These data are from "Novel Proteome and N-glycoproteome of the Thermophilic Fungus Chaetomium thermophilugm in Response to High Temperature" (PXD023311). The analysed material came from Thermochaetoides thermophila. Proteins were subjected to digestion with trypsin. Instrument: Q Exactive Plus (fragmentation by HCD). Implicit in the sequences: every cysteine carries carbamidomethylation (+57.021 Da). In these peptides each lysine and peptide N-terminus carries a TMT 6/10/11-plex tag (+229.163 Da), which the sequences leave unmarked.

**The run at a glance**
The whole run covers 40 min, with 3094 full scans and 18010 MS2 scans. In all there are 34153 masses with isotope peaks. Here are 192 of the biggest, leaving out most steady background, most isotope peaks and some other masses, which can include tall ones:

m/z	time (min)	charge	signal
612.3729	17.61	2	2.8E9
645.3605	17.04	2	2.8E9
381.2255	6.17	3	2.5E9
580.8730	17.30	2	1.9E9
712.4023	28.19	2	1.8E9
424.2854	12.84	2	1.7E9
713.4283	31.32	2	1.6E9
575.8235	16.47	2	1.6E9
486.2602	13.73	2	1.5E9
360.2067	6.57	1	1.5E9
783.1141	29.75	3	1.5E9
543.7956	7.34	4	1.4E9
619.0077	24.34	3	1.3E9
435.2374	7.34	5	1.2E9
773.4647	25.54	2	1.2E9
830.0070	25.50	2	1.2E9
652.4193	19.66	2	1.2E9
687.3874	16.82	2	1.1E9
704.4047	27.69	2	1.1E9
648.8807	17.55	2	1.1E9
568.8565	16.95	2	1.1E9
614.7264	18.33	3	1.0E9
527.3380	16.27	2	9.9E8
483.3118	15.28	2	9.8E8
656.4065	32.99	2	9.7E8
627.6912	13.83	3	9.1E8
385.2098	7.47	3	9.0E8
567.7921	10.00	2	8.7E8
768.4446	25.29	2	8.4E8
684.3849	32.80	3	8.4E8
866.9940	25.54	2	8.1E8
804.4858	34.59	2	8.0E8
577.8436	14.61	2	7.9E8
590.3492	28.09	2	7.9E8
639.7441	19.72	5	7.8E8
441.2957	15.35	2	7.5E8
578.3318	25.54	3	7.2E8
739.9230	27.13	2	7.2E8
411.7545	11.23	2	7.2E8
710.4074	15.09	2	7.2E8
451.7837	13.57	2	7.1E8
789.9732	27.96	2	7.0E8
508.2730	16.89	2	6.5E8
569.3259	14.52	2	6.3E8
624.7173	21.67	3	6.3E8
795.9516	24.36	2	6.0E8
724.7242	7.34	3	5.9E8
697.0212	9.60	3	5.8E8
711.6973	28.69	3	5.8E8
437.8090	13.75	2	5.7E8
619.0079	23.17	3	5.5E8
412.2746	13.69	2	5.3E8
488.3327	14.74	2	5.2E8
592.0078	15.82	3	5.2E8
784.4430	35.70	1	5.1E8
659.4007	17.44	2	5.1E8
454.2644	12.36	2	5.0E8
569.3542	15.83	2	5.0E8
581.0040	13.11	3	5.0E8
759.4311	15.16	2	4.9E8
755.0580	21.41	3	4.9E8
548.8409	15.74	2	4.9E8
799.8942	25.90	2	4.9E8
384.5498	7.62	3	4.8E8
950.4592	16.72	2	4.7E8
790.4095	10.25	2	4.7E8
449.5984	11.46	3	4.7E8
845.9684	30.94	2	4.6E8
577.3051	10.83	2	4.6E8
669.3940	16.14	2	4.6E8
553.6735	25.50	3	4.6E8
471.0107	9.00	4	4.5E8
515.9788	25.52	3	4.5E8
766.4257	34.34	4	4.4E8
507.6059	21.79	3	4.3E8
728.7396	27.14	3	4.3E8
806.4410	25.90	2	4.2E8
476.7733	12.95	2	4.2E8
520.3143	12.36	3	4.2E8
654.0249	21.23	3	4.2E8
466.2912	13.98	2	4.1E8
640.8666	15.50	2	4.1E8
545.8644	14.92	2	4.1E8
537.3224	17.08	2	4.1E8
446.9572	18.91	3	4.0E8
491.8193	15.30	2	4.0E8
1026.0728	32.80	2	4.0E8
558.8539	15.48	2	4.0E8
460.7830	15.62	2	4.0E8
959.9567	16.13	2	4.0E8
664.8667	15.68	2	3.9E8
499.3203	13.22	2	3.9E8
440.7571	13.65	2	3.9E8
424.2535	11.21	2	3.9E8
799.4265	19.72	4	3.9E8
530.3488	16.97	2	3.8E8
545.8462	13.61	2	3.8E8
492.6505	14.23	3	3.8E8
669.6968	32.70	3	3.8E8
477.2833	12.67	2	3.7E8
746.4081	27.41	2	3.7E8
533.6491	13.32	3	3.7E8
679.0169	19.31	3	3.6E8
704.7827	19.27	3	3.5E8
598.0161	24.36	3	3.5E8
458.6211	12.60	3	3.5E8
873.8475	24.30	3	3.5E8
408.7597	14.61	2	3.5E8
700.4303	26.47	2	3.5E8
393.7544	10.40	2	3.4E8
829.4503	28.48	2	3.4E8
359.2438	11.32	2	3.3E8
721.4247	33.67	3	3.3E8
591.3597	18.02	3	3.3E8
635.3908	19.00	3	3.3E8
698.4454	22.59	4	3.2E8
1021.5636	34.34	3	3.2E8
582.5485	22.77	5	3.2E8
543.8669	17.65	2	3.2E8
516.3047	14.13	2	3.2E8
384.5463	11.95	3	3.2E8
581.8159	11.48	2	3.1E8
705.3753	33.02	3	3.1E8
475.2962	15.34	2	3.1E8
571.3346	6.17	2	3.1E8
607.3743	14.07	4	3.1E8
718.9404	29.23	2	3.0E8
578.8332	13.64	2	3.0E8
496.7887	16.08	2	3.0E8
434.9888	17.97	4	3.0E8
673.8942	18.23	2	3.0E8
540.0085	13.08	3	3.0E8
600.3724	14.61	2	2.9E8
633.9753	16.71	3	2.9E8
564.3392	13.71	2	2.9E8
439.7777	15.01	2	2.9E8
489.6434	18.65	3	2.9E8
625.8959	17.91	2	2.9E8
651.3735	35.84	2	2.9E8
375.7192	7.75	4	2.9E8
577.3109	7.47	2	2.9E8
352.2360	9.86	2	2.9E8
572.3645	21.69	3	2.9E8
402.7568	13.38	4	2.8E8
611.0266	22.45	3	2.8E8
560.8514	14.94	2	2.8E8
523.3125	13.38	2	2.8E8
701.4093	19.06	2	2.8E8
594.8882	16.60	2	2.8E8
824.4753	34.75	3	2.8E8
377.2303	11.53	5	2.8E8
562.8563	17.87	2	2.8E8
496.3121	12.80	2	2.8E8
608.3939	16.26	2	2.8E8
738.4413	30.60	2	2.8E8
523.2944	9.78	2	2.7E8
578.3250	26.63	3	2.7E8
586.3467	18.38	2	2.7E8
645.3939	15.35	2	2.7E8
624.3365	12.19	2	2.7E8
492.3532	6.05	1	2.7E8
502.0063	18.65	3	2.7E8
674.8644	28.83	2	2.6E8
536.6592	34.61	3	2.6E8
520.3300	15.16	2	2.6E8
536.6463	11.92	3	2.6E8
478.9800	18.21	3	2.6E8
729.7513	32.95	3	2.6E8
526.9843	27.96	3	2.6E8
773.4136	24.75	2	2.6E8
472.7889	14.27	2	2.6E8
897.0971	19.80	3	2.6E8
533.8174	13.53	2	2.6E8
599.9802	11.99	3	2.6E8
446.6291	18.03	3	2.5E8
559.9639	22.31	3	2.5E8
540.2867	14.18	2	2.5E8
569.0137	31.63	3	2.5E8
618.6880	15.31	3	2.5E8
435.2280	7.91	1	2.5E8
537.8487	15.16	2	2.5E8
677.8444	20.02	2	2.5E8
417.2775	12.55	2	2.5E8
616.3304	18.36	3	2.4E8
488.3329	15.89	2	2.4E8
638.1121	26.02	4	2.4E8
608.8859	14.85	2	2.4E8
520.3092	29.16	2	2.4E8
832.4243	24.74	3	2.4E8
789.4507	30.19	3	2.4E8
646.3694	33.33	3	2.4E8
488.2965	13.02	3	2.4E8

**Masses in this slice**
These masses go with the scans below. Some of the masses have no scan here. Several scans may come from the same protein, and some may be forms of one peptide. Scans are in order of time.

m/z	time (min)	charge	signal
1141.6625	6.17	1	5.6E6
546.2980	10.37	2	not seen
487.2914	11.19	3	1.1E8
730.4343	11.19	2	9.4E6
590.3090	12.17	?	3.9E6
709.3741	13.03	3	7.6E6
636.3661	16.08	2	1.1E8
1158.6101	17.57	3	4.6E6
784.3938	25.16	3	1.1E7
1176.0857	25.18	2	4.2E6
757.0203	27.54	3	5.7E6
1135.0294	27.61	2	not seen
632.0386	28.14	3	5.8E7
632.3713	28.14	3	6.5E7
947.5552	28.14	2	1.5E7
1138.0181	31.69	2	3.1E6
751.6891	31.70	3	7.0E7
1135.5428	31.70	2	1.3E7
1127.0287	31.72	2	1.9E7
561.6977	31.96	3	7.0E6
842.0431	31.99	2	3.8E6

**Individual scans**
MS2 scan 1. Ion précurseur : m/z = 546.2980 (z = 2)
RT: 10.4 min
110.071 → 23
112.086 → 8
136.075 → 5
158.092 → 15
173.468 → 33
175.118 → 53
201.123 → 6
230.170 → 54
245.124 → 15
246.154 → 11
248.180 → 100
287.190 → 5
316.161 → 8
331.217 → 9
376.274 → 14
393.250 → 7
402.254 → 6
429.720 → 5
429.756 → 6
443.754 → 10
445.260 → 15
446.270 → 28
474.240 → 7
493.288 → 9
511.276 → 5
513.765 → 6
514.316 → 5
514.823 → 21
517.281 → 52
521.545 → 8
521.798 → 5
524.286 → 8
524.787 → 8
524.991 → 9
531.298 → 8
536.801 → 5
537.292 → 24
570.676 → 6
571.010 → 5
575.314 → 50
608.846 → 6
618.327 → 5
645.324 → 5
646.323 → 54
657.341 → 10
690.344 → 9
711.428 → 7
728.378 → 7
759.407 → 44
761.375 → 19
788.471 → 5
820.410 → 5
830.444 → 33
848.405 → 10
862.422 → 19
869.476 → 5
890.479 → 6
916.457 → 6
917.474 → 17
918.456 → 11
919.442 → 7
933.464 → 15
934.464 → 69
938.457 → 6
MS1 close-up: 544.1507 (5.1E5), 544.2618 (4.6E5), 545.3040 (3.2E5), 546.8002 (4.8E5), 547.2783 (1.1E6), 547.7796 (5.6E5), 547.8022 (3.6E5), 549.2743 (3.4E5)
Interpreted peaks: 175.12 y1 +R, 446.27 y4 +LAS, 575.31 y5 +E, 690.34 y6 +D, 761.38 y7 +A, 331.22 b1 +T, 402.25 b2 +A, 517.28 b3 +D, 646.32 b4 +E, 759.41 b5 +L, 830.44 b6 +A, 917.47 b7 +S, 158.09 y1-NH3, 245.12 y2-NH3, 316.16 y3-NH3, 618.33 a4, 537.29 parent-H2O++, 112.09 immonium R-NH3, 230.17 whole tag
Top hit: TADELASR (confidence 99%)
Protein: Putative UPF0507 protein (CTHT_0053300, G0SDX1, Chaetomium thermophilum)

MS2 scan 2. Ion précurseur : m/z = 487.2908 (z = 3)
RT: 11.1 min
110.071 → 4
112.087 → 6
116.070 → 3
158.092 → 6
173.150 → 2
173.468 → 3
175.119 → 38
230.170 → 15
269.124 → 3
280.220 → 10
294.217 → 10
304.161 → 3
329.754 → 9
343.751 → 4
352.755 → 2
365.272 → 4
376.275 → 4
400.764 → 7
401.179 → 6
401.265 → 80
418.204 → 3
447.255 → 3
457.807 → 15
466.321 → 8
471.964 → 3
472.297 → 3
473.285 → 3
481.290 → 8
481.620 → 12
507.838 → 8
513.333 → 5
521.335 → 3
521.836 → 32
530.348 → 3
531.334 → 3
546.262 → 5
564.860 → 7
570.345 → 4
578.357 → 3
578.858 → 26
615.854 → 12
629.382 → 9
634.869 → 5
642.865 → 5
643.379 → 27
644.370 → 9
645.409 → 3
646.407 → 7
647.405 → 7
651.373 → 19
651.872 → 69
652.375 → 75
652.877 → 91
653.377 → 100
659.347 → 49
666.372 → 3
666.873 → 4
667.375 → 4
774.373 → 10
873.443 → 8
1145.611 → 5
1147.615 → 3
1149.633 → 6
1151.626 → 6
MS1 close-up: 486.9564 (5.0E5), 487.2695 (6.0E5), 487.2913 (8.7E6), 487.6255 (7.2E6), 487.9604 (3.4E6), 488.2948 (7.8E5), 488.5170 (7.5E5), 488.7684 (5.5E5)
Interpreted peaks: 175.12 y1 +R, 304.16 y2 +E, 418.20 y3 +N, 546.26 y4 +Q, 659.35 y5 +L, 774.37 y6 +D, 873.44 y7 +V, 294.22 b1++ +K, 343.75 b2++ +V, 401.27 b3++ +D, 457.81 b4++ +L, 521.84 b5++ +Q, 578.86 b6++ +N, 643.38 b7++ +E, 158.09 y1-NH3, 401.18 y3-NH3, 570.35 b6-NH3++, 634.87 b7-NH3++, 481.29 parent-H2O+++, 481.62 parent-NH3+++, 112.09 immonium R-NH3, 230.17 whole tag
Top hit: KVDLQNER (confidence 99%)
Protein: Serine/threonine-protein phosphatase (CTHT_0067500, G0SGT5, Chaetomium thermophilum)

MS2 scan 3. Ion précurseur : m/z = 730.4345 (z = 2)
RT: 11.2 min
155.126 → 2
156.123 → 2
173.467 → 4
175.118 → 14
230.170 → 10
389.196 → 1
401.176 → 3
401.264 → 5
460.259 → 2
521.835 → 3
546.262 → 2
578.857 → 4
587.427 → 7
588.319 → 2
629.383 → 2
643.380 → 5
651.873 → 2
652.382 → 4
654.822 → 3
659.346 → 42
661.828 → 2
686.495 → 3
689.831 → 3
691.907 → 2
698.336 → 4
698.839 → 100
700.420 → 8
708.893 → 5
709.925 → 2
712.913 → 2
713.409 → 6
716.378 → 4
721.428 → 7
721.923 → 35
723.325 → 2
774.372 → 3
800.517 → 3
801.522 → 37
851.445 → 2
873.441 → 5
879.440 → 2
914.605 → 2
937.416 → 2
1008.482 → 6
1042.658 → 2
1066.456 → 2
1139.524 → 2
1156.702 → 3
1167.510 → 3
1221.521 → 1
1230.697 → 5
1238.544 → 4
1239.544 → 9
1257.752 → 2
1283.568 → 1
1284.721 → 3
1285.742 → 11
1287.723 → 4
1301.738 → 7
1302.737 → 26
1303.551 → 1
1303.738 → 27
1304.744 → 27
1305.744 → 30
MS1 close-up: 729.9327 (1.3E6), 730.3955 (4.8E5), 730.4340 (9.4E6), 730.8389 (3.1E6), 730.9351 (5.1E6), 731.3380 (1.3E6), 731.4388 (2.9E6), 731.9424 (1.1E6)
Same neutral mass as scan 2, in a different charge state and at about the same time. Shared peaks include that scan's b5++, b6++, b7++, y1, y4, y5, y6 and y7.
Interpreted peaks: 175.12 y1 +R, 546.26 y4 +QNE, 659.35 y5 +L, 774.37 y6 +D, 873.44 y7 +V, 587.43 b1 +K, 686.50 b2 +V, 801.52 b3 +D, 914.61 b4 +L, 1042.66 b5 +Q, 521.84 b5++, 1156.70 b6 +N, 578.86 b6++, 1285.74 b7 +E, 643.38 b7++, 401.18 y3-NH3, 1257.75 a7, 721.43 parent-H2O++, 721.92 parent-NH3++, 230.17 whole tag
Top hit: KVDLQNER (confidence 99%)
Protein: Serine/threonine-protein phosphatase (CTHT_0067500, G0SGT5, Chaetomium thermophilum)
Probably co-isolated: TEQQYEMM(ox)R (2+, m/z 730.84): 460.26 b2, 588.32 b3, 716.38 b4, 879.44 b5, 1008.48 b6, 1139.52 b7

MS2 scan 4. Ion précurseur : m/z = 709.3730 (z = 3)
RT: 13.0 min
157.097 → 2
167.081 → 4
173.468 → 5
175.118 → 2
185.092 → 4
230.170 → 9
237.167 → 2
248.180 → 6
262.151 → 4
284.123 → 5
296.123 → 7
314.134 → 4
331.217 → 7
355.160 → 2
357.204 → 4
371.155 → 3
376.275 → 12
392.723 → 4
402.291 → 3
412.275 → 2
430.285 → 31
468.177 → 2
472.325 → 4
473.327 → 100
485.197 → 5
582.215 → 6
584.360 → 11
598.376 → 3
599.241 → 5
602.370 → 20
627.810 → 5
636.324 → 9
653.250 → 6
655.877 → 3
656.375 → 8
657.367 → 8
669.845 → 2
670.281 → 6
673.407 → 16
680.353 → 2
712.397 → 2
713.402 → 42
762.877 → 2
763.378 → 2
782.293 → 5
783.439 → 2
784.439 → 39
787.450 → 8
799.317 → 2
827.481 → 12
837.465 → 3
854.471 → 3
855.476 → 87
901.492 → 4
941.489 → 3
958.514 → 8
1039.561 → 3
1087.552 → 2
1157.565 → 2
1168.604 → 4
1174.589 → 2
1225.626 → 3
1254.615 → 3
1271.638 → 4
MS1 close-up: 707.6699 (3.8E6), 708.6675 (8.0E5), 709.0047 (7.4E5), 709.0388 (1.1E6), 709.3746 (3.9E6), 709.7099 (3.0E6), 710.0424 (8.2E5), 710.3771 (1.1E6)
Interpreted peaks: 376.28 y1 +K, 473.33 y2 +P, 237.17 y2++, 602.37 y3 +E, 673.41 y4 +A, 787.45 y5 +N, 901.49 y6 +N, 958.51 y7 +G, 1087.55 y8 +E, 1174.59 y9 +S, 1271.64 y10 +P, 636.32 y10++, 331.22 b1 +T, 430.29 b2 +V, 598.38 b4 +PA, 713.40 b5 +D, 784.44 b6 +A, 855.48 b7 +A, 1039.56 b9 +PS, 1168.60 b10 +E, 1225.63 b11 +G, 584.36 y3-H2O, 656.38 y4-NH3, 941.49 y7-NH3, 1157.57 y9-NH3, 1254.62 y10-NH3, 627.81 y10-NH3++, 412.28 b2-H2O, 837.47 b7-H2O, 402.29 a2, 827.48 a7, 157.10 int PS-CO, 167.08 int PS-H2O, 185.09 int PS, 284.12 int PAD, 296.12 int PSE-H2O, 314.13 int PSE, 355.16 int PADA, 371.16 int PSEG, 485.20 int PSEGN, 599.24 int PSEGNN, 230.17 whole tag
Top hit: TVPADAAPSEGNNAEPK (confidence 99%)
Protein: Putative heat shock protein (CTHT_0021290, G0S8C8, Chaetomium thermophilum)

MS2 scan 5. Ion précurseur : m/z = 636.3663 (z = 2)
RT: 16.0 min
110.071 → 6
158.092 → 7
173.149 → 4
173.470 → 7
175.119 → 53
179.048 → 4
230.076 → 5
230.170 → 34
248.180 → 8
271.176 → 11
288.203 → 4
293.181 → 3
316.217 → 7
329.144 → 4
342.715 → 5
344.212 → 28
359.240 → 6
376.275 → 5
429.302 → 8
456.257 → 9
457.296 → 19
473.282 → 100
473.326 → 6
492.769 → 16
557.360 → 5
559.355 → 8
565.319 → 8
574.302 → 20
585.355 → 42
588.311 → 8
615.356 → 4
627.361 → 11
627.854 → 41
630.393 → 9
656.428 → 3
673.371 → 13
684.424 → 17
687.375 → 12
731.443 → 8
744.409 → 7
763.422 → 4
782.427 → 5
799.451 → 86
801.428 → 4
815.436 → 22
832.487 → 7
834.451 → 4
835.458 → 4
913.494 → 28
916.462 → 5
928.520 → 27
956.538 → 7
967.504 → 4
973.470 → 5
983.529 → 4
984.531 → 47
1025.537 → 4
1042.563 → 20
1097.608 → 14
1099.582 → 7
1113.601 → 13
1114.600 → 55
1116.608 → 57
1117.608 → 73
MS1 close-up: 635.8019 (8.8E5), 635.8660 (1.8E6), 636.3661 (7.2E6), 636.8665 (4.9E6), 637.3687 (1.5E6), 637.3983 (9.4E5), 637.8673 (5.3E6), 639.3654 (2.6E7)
Interpreted peaks: 175.12 y1 +R, 288.20 y2 +I, 359.24 y3 +A, 473.28 y4 +N, 588.31 y5 +D, 687.38 y6 +V, 815.44 y7 +Q, 928.52 y8 +L, 344.21 b1 +N, 457.30 b2 +L, 585.36 b3 +Q, 684.42 b4 +V, 799.45 b5 +D, 913.49 b6 +N, 984.53 b7 +A, 1097.61 b8 +I, 158.09 y1-NH3, 271.18 y2-NH3, 456.26 y4-NH3, 782.43 b5-NH3, 967.50 b7-NH3, 316.22 a1, 429.30 a2, 557.36 a3, 656.43 a4, 956.54 a7, 627.36 parent-H2O++, 627.85 parent-NH3++, 230.08 int DN, 329.14 int VDN, 230.17 whole tag
Top hit: NLQVDNAIR (confidence 99%)
Protein: Serine/threonine-protein phosphatase (CTHT_0067500, G0SGT5, Chaetomium thermophilum)

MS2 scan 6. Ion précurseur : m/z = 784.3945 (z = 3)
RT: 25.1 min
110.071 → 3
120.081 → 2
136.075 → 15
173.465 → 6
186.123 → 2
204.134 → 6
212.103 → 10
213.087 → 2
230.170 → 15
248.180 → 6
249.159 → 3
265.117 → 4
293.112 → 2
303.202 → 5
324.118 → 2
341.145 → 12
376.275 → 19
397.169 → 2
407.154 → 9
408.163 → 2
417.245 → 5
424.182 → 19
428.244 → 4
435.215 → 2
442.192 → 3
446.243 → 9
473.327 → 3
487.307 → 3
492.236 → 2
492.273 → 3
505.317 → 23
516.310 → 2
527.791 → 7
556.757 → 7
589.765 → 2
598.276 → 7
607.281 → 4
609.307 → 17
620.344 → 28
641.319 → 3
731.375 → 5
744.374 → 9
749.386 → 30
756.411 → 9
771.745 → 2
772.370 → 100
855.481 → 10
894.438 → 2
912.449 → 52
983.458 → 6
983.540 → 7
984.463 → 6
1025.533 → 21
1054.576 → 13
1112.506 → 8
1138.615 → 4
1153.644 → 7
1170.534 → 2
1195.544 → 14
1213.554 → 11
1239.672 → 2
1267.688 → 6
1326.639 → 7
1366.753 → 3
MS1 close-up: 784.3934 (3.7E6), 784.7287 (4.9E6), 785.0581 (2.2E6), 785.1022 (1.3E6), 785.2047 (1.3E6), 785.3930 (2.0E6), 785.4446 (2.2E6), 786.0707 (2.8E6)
Interpreted peaks: 376.28 y1 +K, 505.32 y2 +E, 620.34 y3 +D, 749.39 y4 +E, 912.45 y5 +Y, 1025.53 y6 +I, 1138.62 y7 +L, 1239.67 y8 +T, 446.24 b2 +TD, 609.31 b3 +Y, 772.37 b4 +Y, 983.46 b6 +PN, 1112.51 b7 +E, 1213.55 b8 +T, 1326.64 b9 +L, 487.31 y2-H2O, 731.38 y4-H2O, 894.44 y5-H2O, 1195.54 b8-H2O, 744.37 a4, 212.10 int PN, 265.12 int YE-CO, 293.11 int YE, 341.15 int PNE, 442.19 int PNET, 136.08 immonium Y, 230.17 whole tag, 984.46 b6 M+1
Top hit: TDYYPNETLIYEDEK (confidence 99%)
Protein: Importin N-terminal domain-containing protein (CTHT_0011710, G0S0Y8, Chaetomium thermophilum)

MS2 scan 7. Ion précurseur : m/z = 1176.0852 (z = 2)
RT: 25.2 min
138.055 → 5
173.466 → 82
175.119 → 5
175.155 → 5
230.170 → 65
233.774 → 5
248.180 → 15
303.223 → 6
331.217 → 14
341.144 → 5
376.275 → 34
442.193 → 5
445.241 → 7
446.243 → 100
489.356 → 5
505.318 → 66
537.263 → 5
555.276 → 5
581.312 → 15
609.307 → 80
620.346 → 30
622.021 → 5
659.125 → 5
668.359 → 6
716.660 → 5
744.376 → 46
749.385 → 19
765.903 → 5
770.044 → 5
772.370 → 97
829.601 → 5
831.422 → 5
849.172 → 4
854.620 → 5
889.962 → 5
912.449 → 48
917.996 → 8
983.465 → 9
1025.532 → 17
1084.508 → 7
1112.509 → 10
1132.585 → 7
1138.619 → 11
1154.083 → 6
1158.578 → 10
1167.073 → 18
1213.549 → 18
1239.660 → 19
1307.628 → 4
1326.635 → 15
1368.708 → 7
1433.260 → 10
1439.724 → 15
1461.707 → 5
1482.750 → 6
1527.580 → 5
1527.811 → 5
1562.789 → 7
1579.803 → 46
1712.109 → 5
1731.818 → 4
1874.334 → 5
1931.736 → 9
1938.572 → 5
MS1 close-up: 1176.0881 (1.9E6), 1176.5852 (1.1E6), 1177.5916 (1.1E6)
The same neutral mass as scan 6, in a different charge state and at about the same time. The peaks in common include scan 6's y1, y2, y3, y4, y5, y6, y7 and y8.
Interpreted peaks: 376.28 y1 +K, 505.32 y2 +E, 620.35 y3 +D, 749.39 y4 +E, 912.45 y5 +Y, 1025.53 y6 +I, 1138.62 y7 +L, 1239.66 y8 +T, 1368.71 y9 +E, 1482.75 y10 +N, 1579.80 y11 +P, 331.22 b1 +T, 446.24 b2 +D, 609.31 b3 +Y, 772.37 b4 +Y, 983.47 b6 +PN, 1112.51 b7 +E, 1213.55 b8 +T, 1326.64 b9 +L, 1439.72 b10 +I, 1731.82 b12 +YE, 1562.79 y11-NH3, 303.22 a1, 581.31 a3, 744.38 a4, 1084.51 a7, 1167.07 parent-H2O++, 341.14 int PNE, 442.19 int PNET, 555.28 int PNETL, 668.36 int PNETLI, 230.17 whole tag
Top hit: TDYYPNETLIYEDEK (confidence 99%)
Protein: Importin N-terminal domain-containing protein (CTHT_0011710, G0S0Y8, Chaetomium thermophilum)

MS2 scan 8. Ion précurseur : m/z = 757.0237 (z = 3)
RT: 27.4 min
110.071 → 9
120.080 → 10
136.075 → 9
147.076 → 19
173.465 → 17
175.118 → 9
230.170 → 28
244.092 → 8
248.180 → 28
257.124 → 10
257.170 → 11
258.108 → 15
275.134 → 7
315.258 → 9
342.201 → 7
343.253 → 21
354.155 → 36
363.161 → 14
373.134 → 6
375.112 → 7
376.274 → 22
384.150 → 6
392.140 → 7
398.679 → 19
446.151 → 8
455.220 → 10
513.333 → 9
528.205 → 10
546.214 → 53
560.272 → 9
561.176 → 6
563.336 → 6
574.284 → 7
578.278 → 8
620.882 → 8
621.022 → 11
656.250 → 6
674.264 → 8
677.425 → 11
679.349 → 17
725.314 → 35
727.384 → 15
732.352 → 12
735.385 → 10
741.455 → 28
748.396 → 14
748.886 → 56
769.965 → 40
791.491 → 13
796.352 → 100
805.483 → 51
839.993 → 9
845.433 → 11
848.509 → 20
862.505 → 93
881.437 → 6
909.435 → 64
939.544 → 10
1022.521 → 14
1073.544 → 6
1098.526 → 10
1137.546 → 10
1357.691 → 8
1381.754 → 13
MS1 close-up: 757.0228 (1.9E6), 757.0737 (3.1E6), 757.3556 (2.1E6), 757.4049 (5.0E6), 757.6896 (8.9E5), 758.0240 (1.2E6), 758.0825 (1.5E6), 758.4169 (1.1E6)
Interpreted peaks: 147.08 y1 +Q, 275.13 y2 +Q, 574.28 y5 +LAD, 578.28 b3 +CST, 725.31 b4 +M(ox), 796.35 b5 +A, 909.44 b6 +I, 1022.52 b7 +L, 1137.55 b8 +D, 257.12 y2-H2O, 258.11 y2-NH3, 373.13 y3-NH3, 560.27 b3-H2O, 732.35 b5-CH4SO, 845.43 b6-CH4SO, 1073.54 b8-CH4SO, 881.44 a6, 244.09 int DAG, 342.20 int ILD, 375.11 int GDSD, 230.17 whole tag
Top hit: CSTM(ox)AILDAGDSDILADQQ (confidence 99%)
Protein: 60S ribosomal protein l30-like protein (CTHT_0063820, G0SEI0, Chaetomium thermophilum)

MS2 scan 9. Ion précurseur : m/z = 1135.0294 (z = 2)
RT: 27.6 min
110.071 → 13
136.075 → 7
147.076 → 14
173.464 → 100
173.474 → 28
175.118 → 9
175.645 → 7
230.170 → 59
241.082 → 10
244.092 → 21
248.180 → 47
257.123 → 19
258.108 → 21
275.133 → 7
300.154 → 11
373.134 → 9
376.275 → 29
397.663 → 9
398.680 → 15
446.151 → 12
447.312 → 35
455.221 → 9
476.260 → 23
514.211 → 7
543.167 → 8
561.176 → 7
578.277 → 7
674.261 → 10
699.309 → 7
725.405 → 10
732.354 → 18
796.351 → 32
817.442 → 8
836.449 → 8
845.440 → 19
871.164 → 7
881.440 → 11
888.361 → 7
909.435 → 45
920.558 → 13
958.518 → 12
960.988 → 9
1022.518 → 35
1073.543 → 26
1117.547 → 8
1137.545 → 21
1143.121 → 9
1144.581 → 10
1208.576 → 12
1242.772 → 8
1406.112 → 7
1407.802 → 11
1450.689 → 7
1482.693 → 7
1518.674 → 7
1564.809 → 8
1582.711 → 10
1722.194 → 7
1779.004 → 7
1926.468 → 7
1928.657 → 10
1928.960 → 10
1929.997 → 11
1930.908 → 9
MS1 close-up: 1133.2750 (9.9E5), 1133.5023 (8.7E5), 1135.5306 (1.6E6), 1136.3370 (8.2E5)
The same neutral mass as scan 8, at another charge and at about the same time. The peaks in common include that scan's b3, b5, b6, b7, b8, y1 and y2.
Interpreted peaks: 147.08 y1 +Q, 275.13 y2 +Q, 578.28 b3 +CST, 796.35 b5 +M(ox)A, 909.44 b6 +I, 1022.52 b7 +L, 1137.55 b8 +D, 1208.58 b9 +A, 257.12 y2-H2O, 258.11 y2-NH3, 373.13 y3-NH3, 732.35 b5-CH4SO, 845.44 b6-CH4SO, 958.52 b7-CH4SO, 1073.54 b8-CH4SO, 1144.58 b9-CH4SO, 881.44 a6, 244.09 int DAG, 300.15 int LDA, 230.17 whole tag
Top hit: CSTM(ox)AILDAGDSDILADQQ (confidence 99%)
Protein: 60S ribosomal protein l30-like protein (CTHT_0063820, G0SEI0, Chaetomium thermophilum)

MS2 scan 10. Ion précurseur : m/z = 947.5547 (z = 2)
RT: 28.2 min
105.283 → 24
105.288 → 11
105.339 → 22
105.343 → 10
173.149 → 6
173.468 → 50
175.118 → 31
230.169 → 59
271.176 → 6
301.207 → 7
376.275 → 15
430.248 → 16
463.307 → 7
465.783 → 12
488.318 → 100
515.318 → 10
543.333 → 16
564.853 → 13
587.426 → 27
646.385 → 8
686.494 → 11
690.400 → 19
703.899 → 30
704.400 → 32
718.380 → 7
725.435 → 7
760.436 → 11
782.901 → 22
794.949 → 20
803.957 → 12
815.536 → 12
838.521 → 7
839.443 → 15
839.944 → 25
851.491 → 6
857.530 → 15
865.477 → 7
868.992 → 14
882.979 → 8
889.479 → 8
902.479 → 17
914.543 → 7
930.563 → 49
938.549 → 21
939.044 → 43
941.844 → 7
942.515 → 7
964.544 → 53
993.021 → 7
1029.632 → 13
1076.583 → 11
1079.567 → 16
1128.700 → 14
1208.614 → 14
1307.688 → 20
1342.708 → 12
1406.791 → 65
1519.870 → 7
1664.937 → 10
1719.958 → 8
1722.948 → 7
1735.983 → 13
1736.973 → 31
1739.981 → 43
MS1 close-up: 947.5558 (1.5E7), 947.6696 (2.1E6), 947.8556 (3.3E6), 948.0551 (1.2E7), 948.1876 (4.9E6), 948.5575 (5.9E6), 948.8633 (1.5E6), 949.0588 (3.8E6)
Interpreted peaks: 175.12 y1 +R, 488.32 y4 +LSL, 865.48 y7 +VYD, 964.54 y8 +V, 1079.57 y9 +D, 1208.61 y10 +E, 1307.69 y11 +V, 587.43 b1 +K, 686.49 b2 +V, 815.54 b3 +E, 930.56 b4 +D, 1029.63 b5 +V, 1128.70 b6 +V, 564.85 b6++, 646.39 b7++ +Y, 1406.79 b8 +D, 703.90 b8++, 1519.87 b9 +L, 760.44 b9++, 803.96 b10++ +S, 271.18 y2-NH3, 794.95 b10-H2O++, 851.49 b11-H2O++, 938.55 parent-H2O++, 939.04 parent-NH3++, 230.17 whole tag, 704.40 b8++ M+1
Top hit: KVEDVVYDLSLR (confidence 99%)
Protein: Putative sequence-specific DNA binding protein (CTHT_0052830, G0SDS6, Chaetomium thermophilum)

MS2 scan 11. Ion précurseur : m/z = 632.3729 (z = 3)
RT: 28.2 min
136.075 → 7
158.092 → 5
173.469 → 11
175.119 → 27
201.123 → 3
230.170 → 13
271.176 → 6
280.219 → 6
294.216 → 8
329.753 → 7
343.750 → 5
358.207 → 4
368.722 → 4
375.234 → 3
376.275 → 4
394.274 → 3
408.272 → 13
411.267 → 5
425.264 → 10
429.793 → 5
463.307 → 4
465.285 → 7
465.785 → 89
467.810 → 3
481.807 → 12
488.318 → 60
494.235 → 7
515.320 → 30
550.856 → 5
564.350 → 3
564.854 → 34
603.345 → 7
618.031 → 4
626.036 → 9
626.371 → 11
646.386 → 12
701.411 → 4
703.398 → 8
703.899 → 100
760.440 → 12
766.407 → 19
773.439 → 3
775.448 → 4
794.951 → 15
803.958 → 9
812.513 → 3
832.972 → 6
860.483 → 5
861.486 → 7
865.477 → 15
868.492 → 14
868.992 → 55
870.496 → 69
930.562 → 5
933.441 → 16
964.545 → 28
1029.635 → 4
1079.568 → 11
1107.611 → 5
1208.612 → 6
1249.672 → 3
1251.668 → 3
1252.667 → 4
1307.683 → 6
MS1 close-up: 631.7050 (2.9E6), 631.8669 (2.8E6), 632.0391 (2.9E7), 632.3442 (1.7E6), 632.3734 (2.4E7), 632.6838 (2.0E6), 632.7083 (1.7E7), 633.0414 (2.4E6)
Interpreted peaks: 175.12 y1 +R, 375.23 y3 +SL, 488.32 y4 +L, 603.35 y5 +D, 766.41 y6 +Y, 865.48 y7 +V, 964.55 y8 +V, 1079.57 y9 +D, 1208.61 y10 +E, 1307.68 y11 +V, 294.22 b1++ +K, 343.75 b2++ +V, 408.27 b3++ +E, 930.56 b4 +D, 465.79 b4++, 1029.64 b5 +V, 515.32 b5++, 564.85 b6++ +V, 646.39 b7++ +Y, 703.90 b8++ +D, 760.44 b9++ +L, 803.96 b10++ +S, 158.09 y1-NH3, 271.18 y2-NH3, 358.21 y3-NH3, 794.95 b10-H2O++, 626.04 parent-H2O+++, 201.12 int LS, 136.08 immonium Y, 230.17 whole tag, 626.37 parent-H2O+++ M+1
Top hit: KVEDVVYDLSLR at M+1 (confidence 99%)
Protein: Putative sequence-specific DNA binding protein (CTHT_0052830, G0SDS6, Chaetomium thermophilum)

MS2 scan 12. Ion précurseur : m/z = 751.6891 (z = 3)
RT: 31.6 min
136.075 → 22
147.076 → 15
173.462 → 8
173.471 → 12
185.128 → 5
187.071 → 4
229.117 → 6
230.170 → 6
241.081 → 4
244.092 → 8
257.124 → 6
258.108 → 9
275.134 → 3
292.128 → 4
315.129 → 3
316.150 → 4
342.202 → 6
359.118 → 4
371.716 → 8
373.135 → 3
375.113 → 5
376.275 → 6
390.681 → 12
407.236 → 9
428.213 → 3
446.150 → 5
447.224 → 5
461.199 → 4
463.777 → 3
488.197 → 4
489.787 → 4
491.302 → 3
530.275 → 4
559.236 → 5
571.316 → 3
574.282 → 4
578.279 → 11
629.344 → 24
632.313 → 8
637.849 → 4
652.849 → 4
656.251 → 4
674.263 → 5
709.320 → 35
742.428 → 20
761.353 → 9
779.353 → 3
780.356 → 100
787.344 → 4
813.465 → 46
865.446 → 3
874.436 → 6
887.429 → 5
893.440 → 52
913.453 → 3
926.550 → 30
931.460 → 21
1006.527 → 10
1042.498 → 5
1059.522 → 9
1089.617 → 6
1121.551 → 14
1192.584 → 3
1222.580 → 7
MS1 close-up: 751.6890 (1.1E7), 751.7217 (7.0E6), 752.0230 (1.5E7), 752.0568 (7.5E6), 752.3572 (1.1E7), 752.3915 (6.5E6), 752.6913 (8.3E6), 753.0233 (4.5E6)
Compared with scan 9, the neutral mass is about 16.00 Da lighter. The peaks in common include scan 9's b3, y1 and y2. Moved by the same mass: scan 9's b5 to 780.36, b6 to 893.44, b7 to 1006.53, b8 to 1121.55, b9 to 1192.58.
Interpreted peaks: 147.08 y1 +Q, 275.13 y2 +Q, 461.20 y4 +AD, 574.28 y5 +L, 578.28 b3 +CST, 709.32 b4 +M, 780.36 b5 +A, 893.44 b6 +I, 1006.53 b7 +L, 1121.55 b8 +D, 1192.58 b9 +A, 257.12 y2-H2O, 258.11 y2-NH3, 373.14 y3-NH3, 865.45 a6, 244.09 int DAG, 315.13 int ADQ, 316.15 int SDI, 342.20 int ILD, 359.12 int DAGD, 375.11 int GDSD, 428.21 int LADQ, 230.17 whole tag
Top hit: CSTMAILDAGDSDILADQQ (confidence 99%)
Protein: 60S ribosomal protein l30-like protein (CTHT_0063820, G0SEI0, Chaetomium thermophilum)

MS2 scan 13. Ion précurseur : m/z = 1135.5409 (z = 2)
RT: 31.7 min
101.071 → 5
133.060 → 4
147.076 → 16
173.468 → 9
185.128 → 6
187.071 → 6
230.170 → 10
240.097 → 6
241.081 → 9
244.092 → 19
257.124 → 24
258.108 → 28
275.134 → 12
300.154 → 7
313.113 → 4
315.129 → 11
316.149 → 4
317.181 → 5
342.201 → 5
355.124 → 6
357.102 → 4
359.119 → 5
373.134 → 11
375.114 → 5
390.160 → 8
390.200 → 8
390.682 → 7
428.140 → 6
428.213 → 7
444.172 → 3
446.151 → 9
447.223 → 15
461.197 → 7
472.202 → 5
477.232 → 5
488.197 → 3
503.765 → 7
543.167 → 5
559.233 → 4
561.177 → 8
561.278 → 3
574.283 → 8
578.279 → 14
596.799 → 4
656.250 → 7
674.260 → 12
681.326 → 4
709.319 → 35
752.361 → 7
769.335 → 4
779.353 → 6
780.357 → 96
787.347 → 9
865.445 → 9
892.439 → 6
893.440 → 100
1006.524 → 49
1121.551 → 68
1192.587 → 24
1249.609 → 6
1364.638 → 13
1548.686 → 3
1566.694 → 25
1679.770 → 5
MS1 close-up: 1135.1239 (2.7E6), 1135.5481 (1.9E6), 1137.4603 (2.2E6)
Interpreted peaks: 147.08 y1 +Q, 275.13 y2 +Q, 390.16 y3 +D, 461.20 y4 +A, 574.28 y5 +L, 390.20 b1 +C, 477.23 b2 +S, 578.28 b3 +T, 257.12 y2-H2O, 258.11 y2-NH3, 373.13 y3-NH3, 444.17 y4-NH3, 101.07 immonium Q, 230.17 whole tag
Top hit: CSTM(ox)AILDAGDSDILADQQ at M+1 (confidence 80%)
Protein: 60S ribosomal protein l30-like protein (CTHT_0063820, G0SEI0, Chaetomium thermophilum), if the peptide is right

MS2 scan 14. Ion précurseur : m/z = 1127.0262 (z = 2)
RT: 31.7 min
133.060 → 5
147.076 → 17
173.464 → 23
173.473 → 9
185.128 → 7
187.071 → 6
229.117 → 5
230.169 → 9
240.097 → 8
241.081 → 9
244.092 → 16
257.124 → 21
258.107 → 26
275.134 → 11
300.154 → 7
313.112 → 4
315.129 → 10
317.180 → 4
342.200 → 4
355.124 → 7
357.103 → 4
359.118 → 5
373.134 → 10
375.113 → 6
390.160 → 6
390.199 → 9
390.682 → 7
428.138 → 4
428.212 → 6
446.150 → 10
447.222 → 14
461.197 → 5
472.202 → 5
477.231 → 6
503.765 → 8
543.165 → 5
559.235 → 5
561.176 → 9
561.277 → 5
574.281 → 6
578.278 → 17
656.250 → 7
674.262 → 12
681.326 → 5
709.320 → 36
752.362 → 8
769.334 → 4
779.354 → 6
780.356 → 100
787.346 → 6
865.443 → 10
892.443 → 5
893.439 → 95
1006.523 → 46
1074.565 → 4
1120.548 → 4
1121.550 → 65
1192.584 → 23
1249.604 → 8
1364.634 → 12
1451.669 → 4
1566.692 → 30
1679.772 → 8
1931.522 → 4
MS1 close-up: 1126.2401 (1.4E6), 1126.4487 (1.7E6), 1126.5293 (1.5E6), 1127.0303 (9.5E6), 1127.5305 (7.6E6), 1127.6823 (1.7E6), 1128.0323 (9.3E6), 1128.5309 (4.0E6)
The same neutral mass as scan 12, in a different charge state and at about the same time. Shared peaks include scan 12's b6, b7, b8, b9, y1, y2, y4 and y5.
Interpreted peaks: 147.08 y1 +Q, 275.13 y2 +Q, 390.16 y3 +D, 461.20 y4 +A, 574.28 y5 +L, 390.20 b1 +C, 477.23 b2 +S, 578.28 b3 +T, 709.32 b4 +M, 780.36 b5 +A, 893.44 b6 +I, 1006.52 b7 +L, 1121.55 b8 +D, 1192.58 b9 +A, 1249.60 b10 +G, 1364.63 b11 +D, 1451.67 b12 +S, 1566.69 b13 +D, 1679.77 b14 +I, 257.12 y2-H2O, 258.11 y2-NH3, 373.13 y3-NH3, 681.33 a4, 752.36 a5, 865.44 a6, 185.13 int AI, 187.07 int DA, 229.12 int LD, 244.09 int DQ, 300.15 int LDA, 315.13 int ADQ, 342.20 int ILD, 359.12 int DAGD, 375.11 int GDSD, 428.21 int LADQ, 230.17 whole tag
Top hit: CSTMAILDAGDSDILADQQ (confidence 99%)
Protein: 60S ribosomal protein l30-like protein (CTHT_0063820, G0SEI0, Chaetomium thermophilum)

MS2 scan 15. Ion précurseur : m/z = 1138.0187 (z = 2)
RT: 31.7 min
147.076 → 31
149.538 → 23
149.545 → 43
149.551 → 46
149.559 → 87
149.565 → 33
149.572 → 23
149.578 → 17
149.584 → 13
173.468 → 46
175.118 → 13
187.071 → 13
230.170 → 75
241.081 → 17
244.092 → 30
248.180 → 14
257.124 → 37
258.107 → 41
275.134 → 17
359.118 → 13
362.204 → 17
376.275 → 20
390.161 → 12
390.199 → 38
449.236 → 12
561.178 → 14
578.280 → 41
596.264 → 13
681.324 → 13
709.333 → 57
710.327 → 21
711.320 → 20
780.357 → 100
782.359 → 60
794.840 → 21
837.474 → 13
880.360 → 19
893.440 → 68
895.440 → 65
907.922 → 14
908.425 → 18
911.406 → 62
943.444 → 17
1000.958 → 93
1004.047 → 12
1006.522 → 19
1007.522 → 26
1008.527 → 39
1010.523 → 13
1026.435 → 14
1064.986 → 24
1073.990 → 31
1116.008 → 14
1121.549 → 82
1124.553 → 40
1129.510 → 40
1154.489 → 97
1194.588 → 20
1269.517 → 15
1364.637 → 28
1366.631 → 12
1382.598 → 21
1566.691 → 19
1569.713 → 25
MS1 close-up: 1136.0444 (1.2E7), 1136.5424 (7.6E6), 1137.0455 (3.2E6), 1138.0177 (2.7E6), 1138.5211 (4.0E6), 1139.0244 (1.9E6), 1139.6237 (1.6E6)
Interpreted peaks: no assignments
Top hit: no peptide assigned

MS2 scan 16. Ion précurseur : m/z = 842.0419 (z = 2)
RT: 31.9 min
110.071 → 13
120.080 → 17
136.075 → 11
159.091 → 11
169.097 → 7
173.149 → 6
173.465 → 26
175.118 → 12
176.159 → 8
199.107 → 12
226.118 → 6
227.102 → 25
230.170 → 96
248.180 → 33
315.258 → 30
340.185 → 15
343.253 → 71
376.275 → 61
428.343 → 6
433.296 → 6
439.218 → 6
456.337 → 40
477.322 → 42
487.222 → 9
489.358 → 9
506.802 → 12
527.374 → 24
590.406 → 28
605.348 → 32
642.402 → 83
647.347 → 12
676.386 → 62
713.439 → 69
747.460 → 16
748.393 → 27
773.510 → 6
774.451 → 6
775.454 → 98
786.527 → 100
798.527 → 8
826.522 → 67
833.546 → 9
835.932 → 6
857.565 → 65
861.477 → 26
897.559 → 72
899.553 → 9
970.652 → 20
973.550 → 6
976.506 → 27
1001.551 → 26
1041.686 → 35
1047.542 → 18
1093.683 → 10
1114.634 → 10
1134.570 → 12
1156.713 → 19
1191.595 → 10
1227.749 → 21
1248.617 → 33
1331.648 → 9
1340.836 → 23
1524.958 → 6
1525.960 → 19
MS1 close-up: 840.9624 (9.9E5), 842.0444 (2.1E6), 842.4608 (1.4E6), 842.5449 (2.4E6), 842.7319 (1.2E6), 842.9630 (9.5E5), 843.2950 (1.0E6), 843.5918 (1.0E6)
Interpreted peaks: 376.28 y1 +K, 477.32 y2 +T, 590.41 y3 +I, 786.53 y5 +PV, 857.57 y6 +A, 970.65 y7 +I, 1041.69 y8 +A, 1156.71 y9 +D, 1227.75 y10 +A, 1340.84 y11 +I, 343.25 b1 +I, 456.34 b2 +I, 527.37 b3 +A, 642.40 b4 +D, 713.44 b5 +A, 826.52 b6 +I, 897.56 b7 +A, 1093.68 b9 +PV, 315.26 a1, 428.34 a2, 798.53 a6, 169.10 int AP, 230.17 whole tag
Top hit: IIADAIAPVITK (confidence 99%)
Protein: Uncharacterized protein (CTHT_0033990, G0S631, Chaetomium thermophilum)

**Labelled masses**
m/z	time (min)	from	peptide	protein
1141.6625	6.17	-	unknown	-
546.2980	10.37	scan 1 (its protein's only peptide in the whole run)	TADELASR	Putative UPF0507 protein (G0SDX1) (rests on one peptide)
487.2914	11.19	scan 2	KVDLQNER	Serine/threonine-protein phosphatase (G0SGT5)
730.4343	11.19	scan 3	KVDLQNER	Serine/threonine-protein phosphatase (G0SGT5)
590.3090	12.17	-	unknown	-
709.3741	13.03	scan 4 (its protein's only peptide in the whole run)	TVPADAAPSEGNNAEPK	Putative heat shock protein (G0S8C8) (rests on one peptide)
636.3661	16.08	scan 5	NLQVDNAIR	Serine/threonine-protein phosphatase (G0SGT5)
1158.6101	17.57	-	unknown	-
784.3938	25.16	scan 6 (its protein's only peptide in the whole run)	TDYYPNETLIYEDEK	Importin N-terminal domain-containing protein (G0S0Y8) (rests on one peptide)
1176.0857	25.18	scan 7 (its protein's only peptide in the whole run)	TDYYPNETLIYEDEK	Importin N-terminal domain-containing protein (G0S0Y8) (rests on one peptide)
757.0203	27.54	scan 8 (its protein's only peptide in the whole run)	CSTM(ox)AILDAGDSDILADQQ	60S ribosomal protein l30-like protein (G0SEI0) (rests on one peptide)
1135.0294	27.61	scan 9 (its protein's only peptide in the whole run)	CSTM(ox)AILDAGDSDILADQQ	60S ribosomal protein l30-like protein (G0SEI0) (rests on one peptide)
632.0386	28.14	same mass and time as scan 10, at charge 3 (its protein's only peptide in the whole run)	KVEDVVYDLSLR	Putative sequence-specific DNA binding protein (G0SDS6) (rests on one peptide)
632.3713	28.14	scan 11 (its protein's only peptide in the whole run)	KVEDVVYDLSLR at M+1	Putative sequence-specific DNA binding protein (G0SDS6) (rests on one peptide)
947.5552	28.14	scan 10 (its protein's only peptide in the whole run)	KVEDVVYDLSLR	Putative sequence-specific DNA binding protein (G0SDS6) (rests on one peptide)
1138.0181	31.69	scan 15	unknown	-
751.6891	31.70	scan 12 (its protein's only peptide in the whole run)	CSTMAILDAGDSDILADQQ	60S ribosomal protein l30-like protein (G0SEI0) (rests on one peptide)
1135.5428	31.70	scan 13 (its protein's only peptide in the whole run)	CSTM(ox)AILDAGDSDILADQQ at M+1 (uncertain)	60S ribosomal protein l30-like protein (G0SEI0), if the peptide is right (rests on one peptide)
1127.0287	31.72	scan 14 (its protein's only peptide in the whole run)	CSTMAILDAGDSDILADQQ	60S ribosomal protein l30-like protein (G0SEI0) (rests on one peptide)
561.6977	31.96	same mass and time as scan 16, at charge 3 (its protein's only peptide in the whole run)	IIADAIAPVITK	Uncharacterized protein (G0S631) (rests on one peptide)
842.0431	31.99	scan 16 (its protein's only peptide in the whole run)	IIADAIAPVITK	Uncharacterized protein (G0S631) (rests on one peptide)

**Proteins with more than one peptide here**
- Scans 2, 3 and 5: 2 peptides of Serine/threonine-protein phosphatase (CTHT_0067500, G0SGT5, Chaetomium thermophilum). These scans cover residues 17-25 and 513-520 of its 562 residues.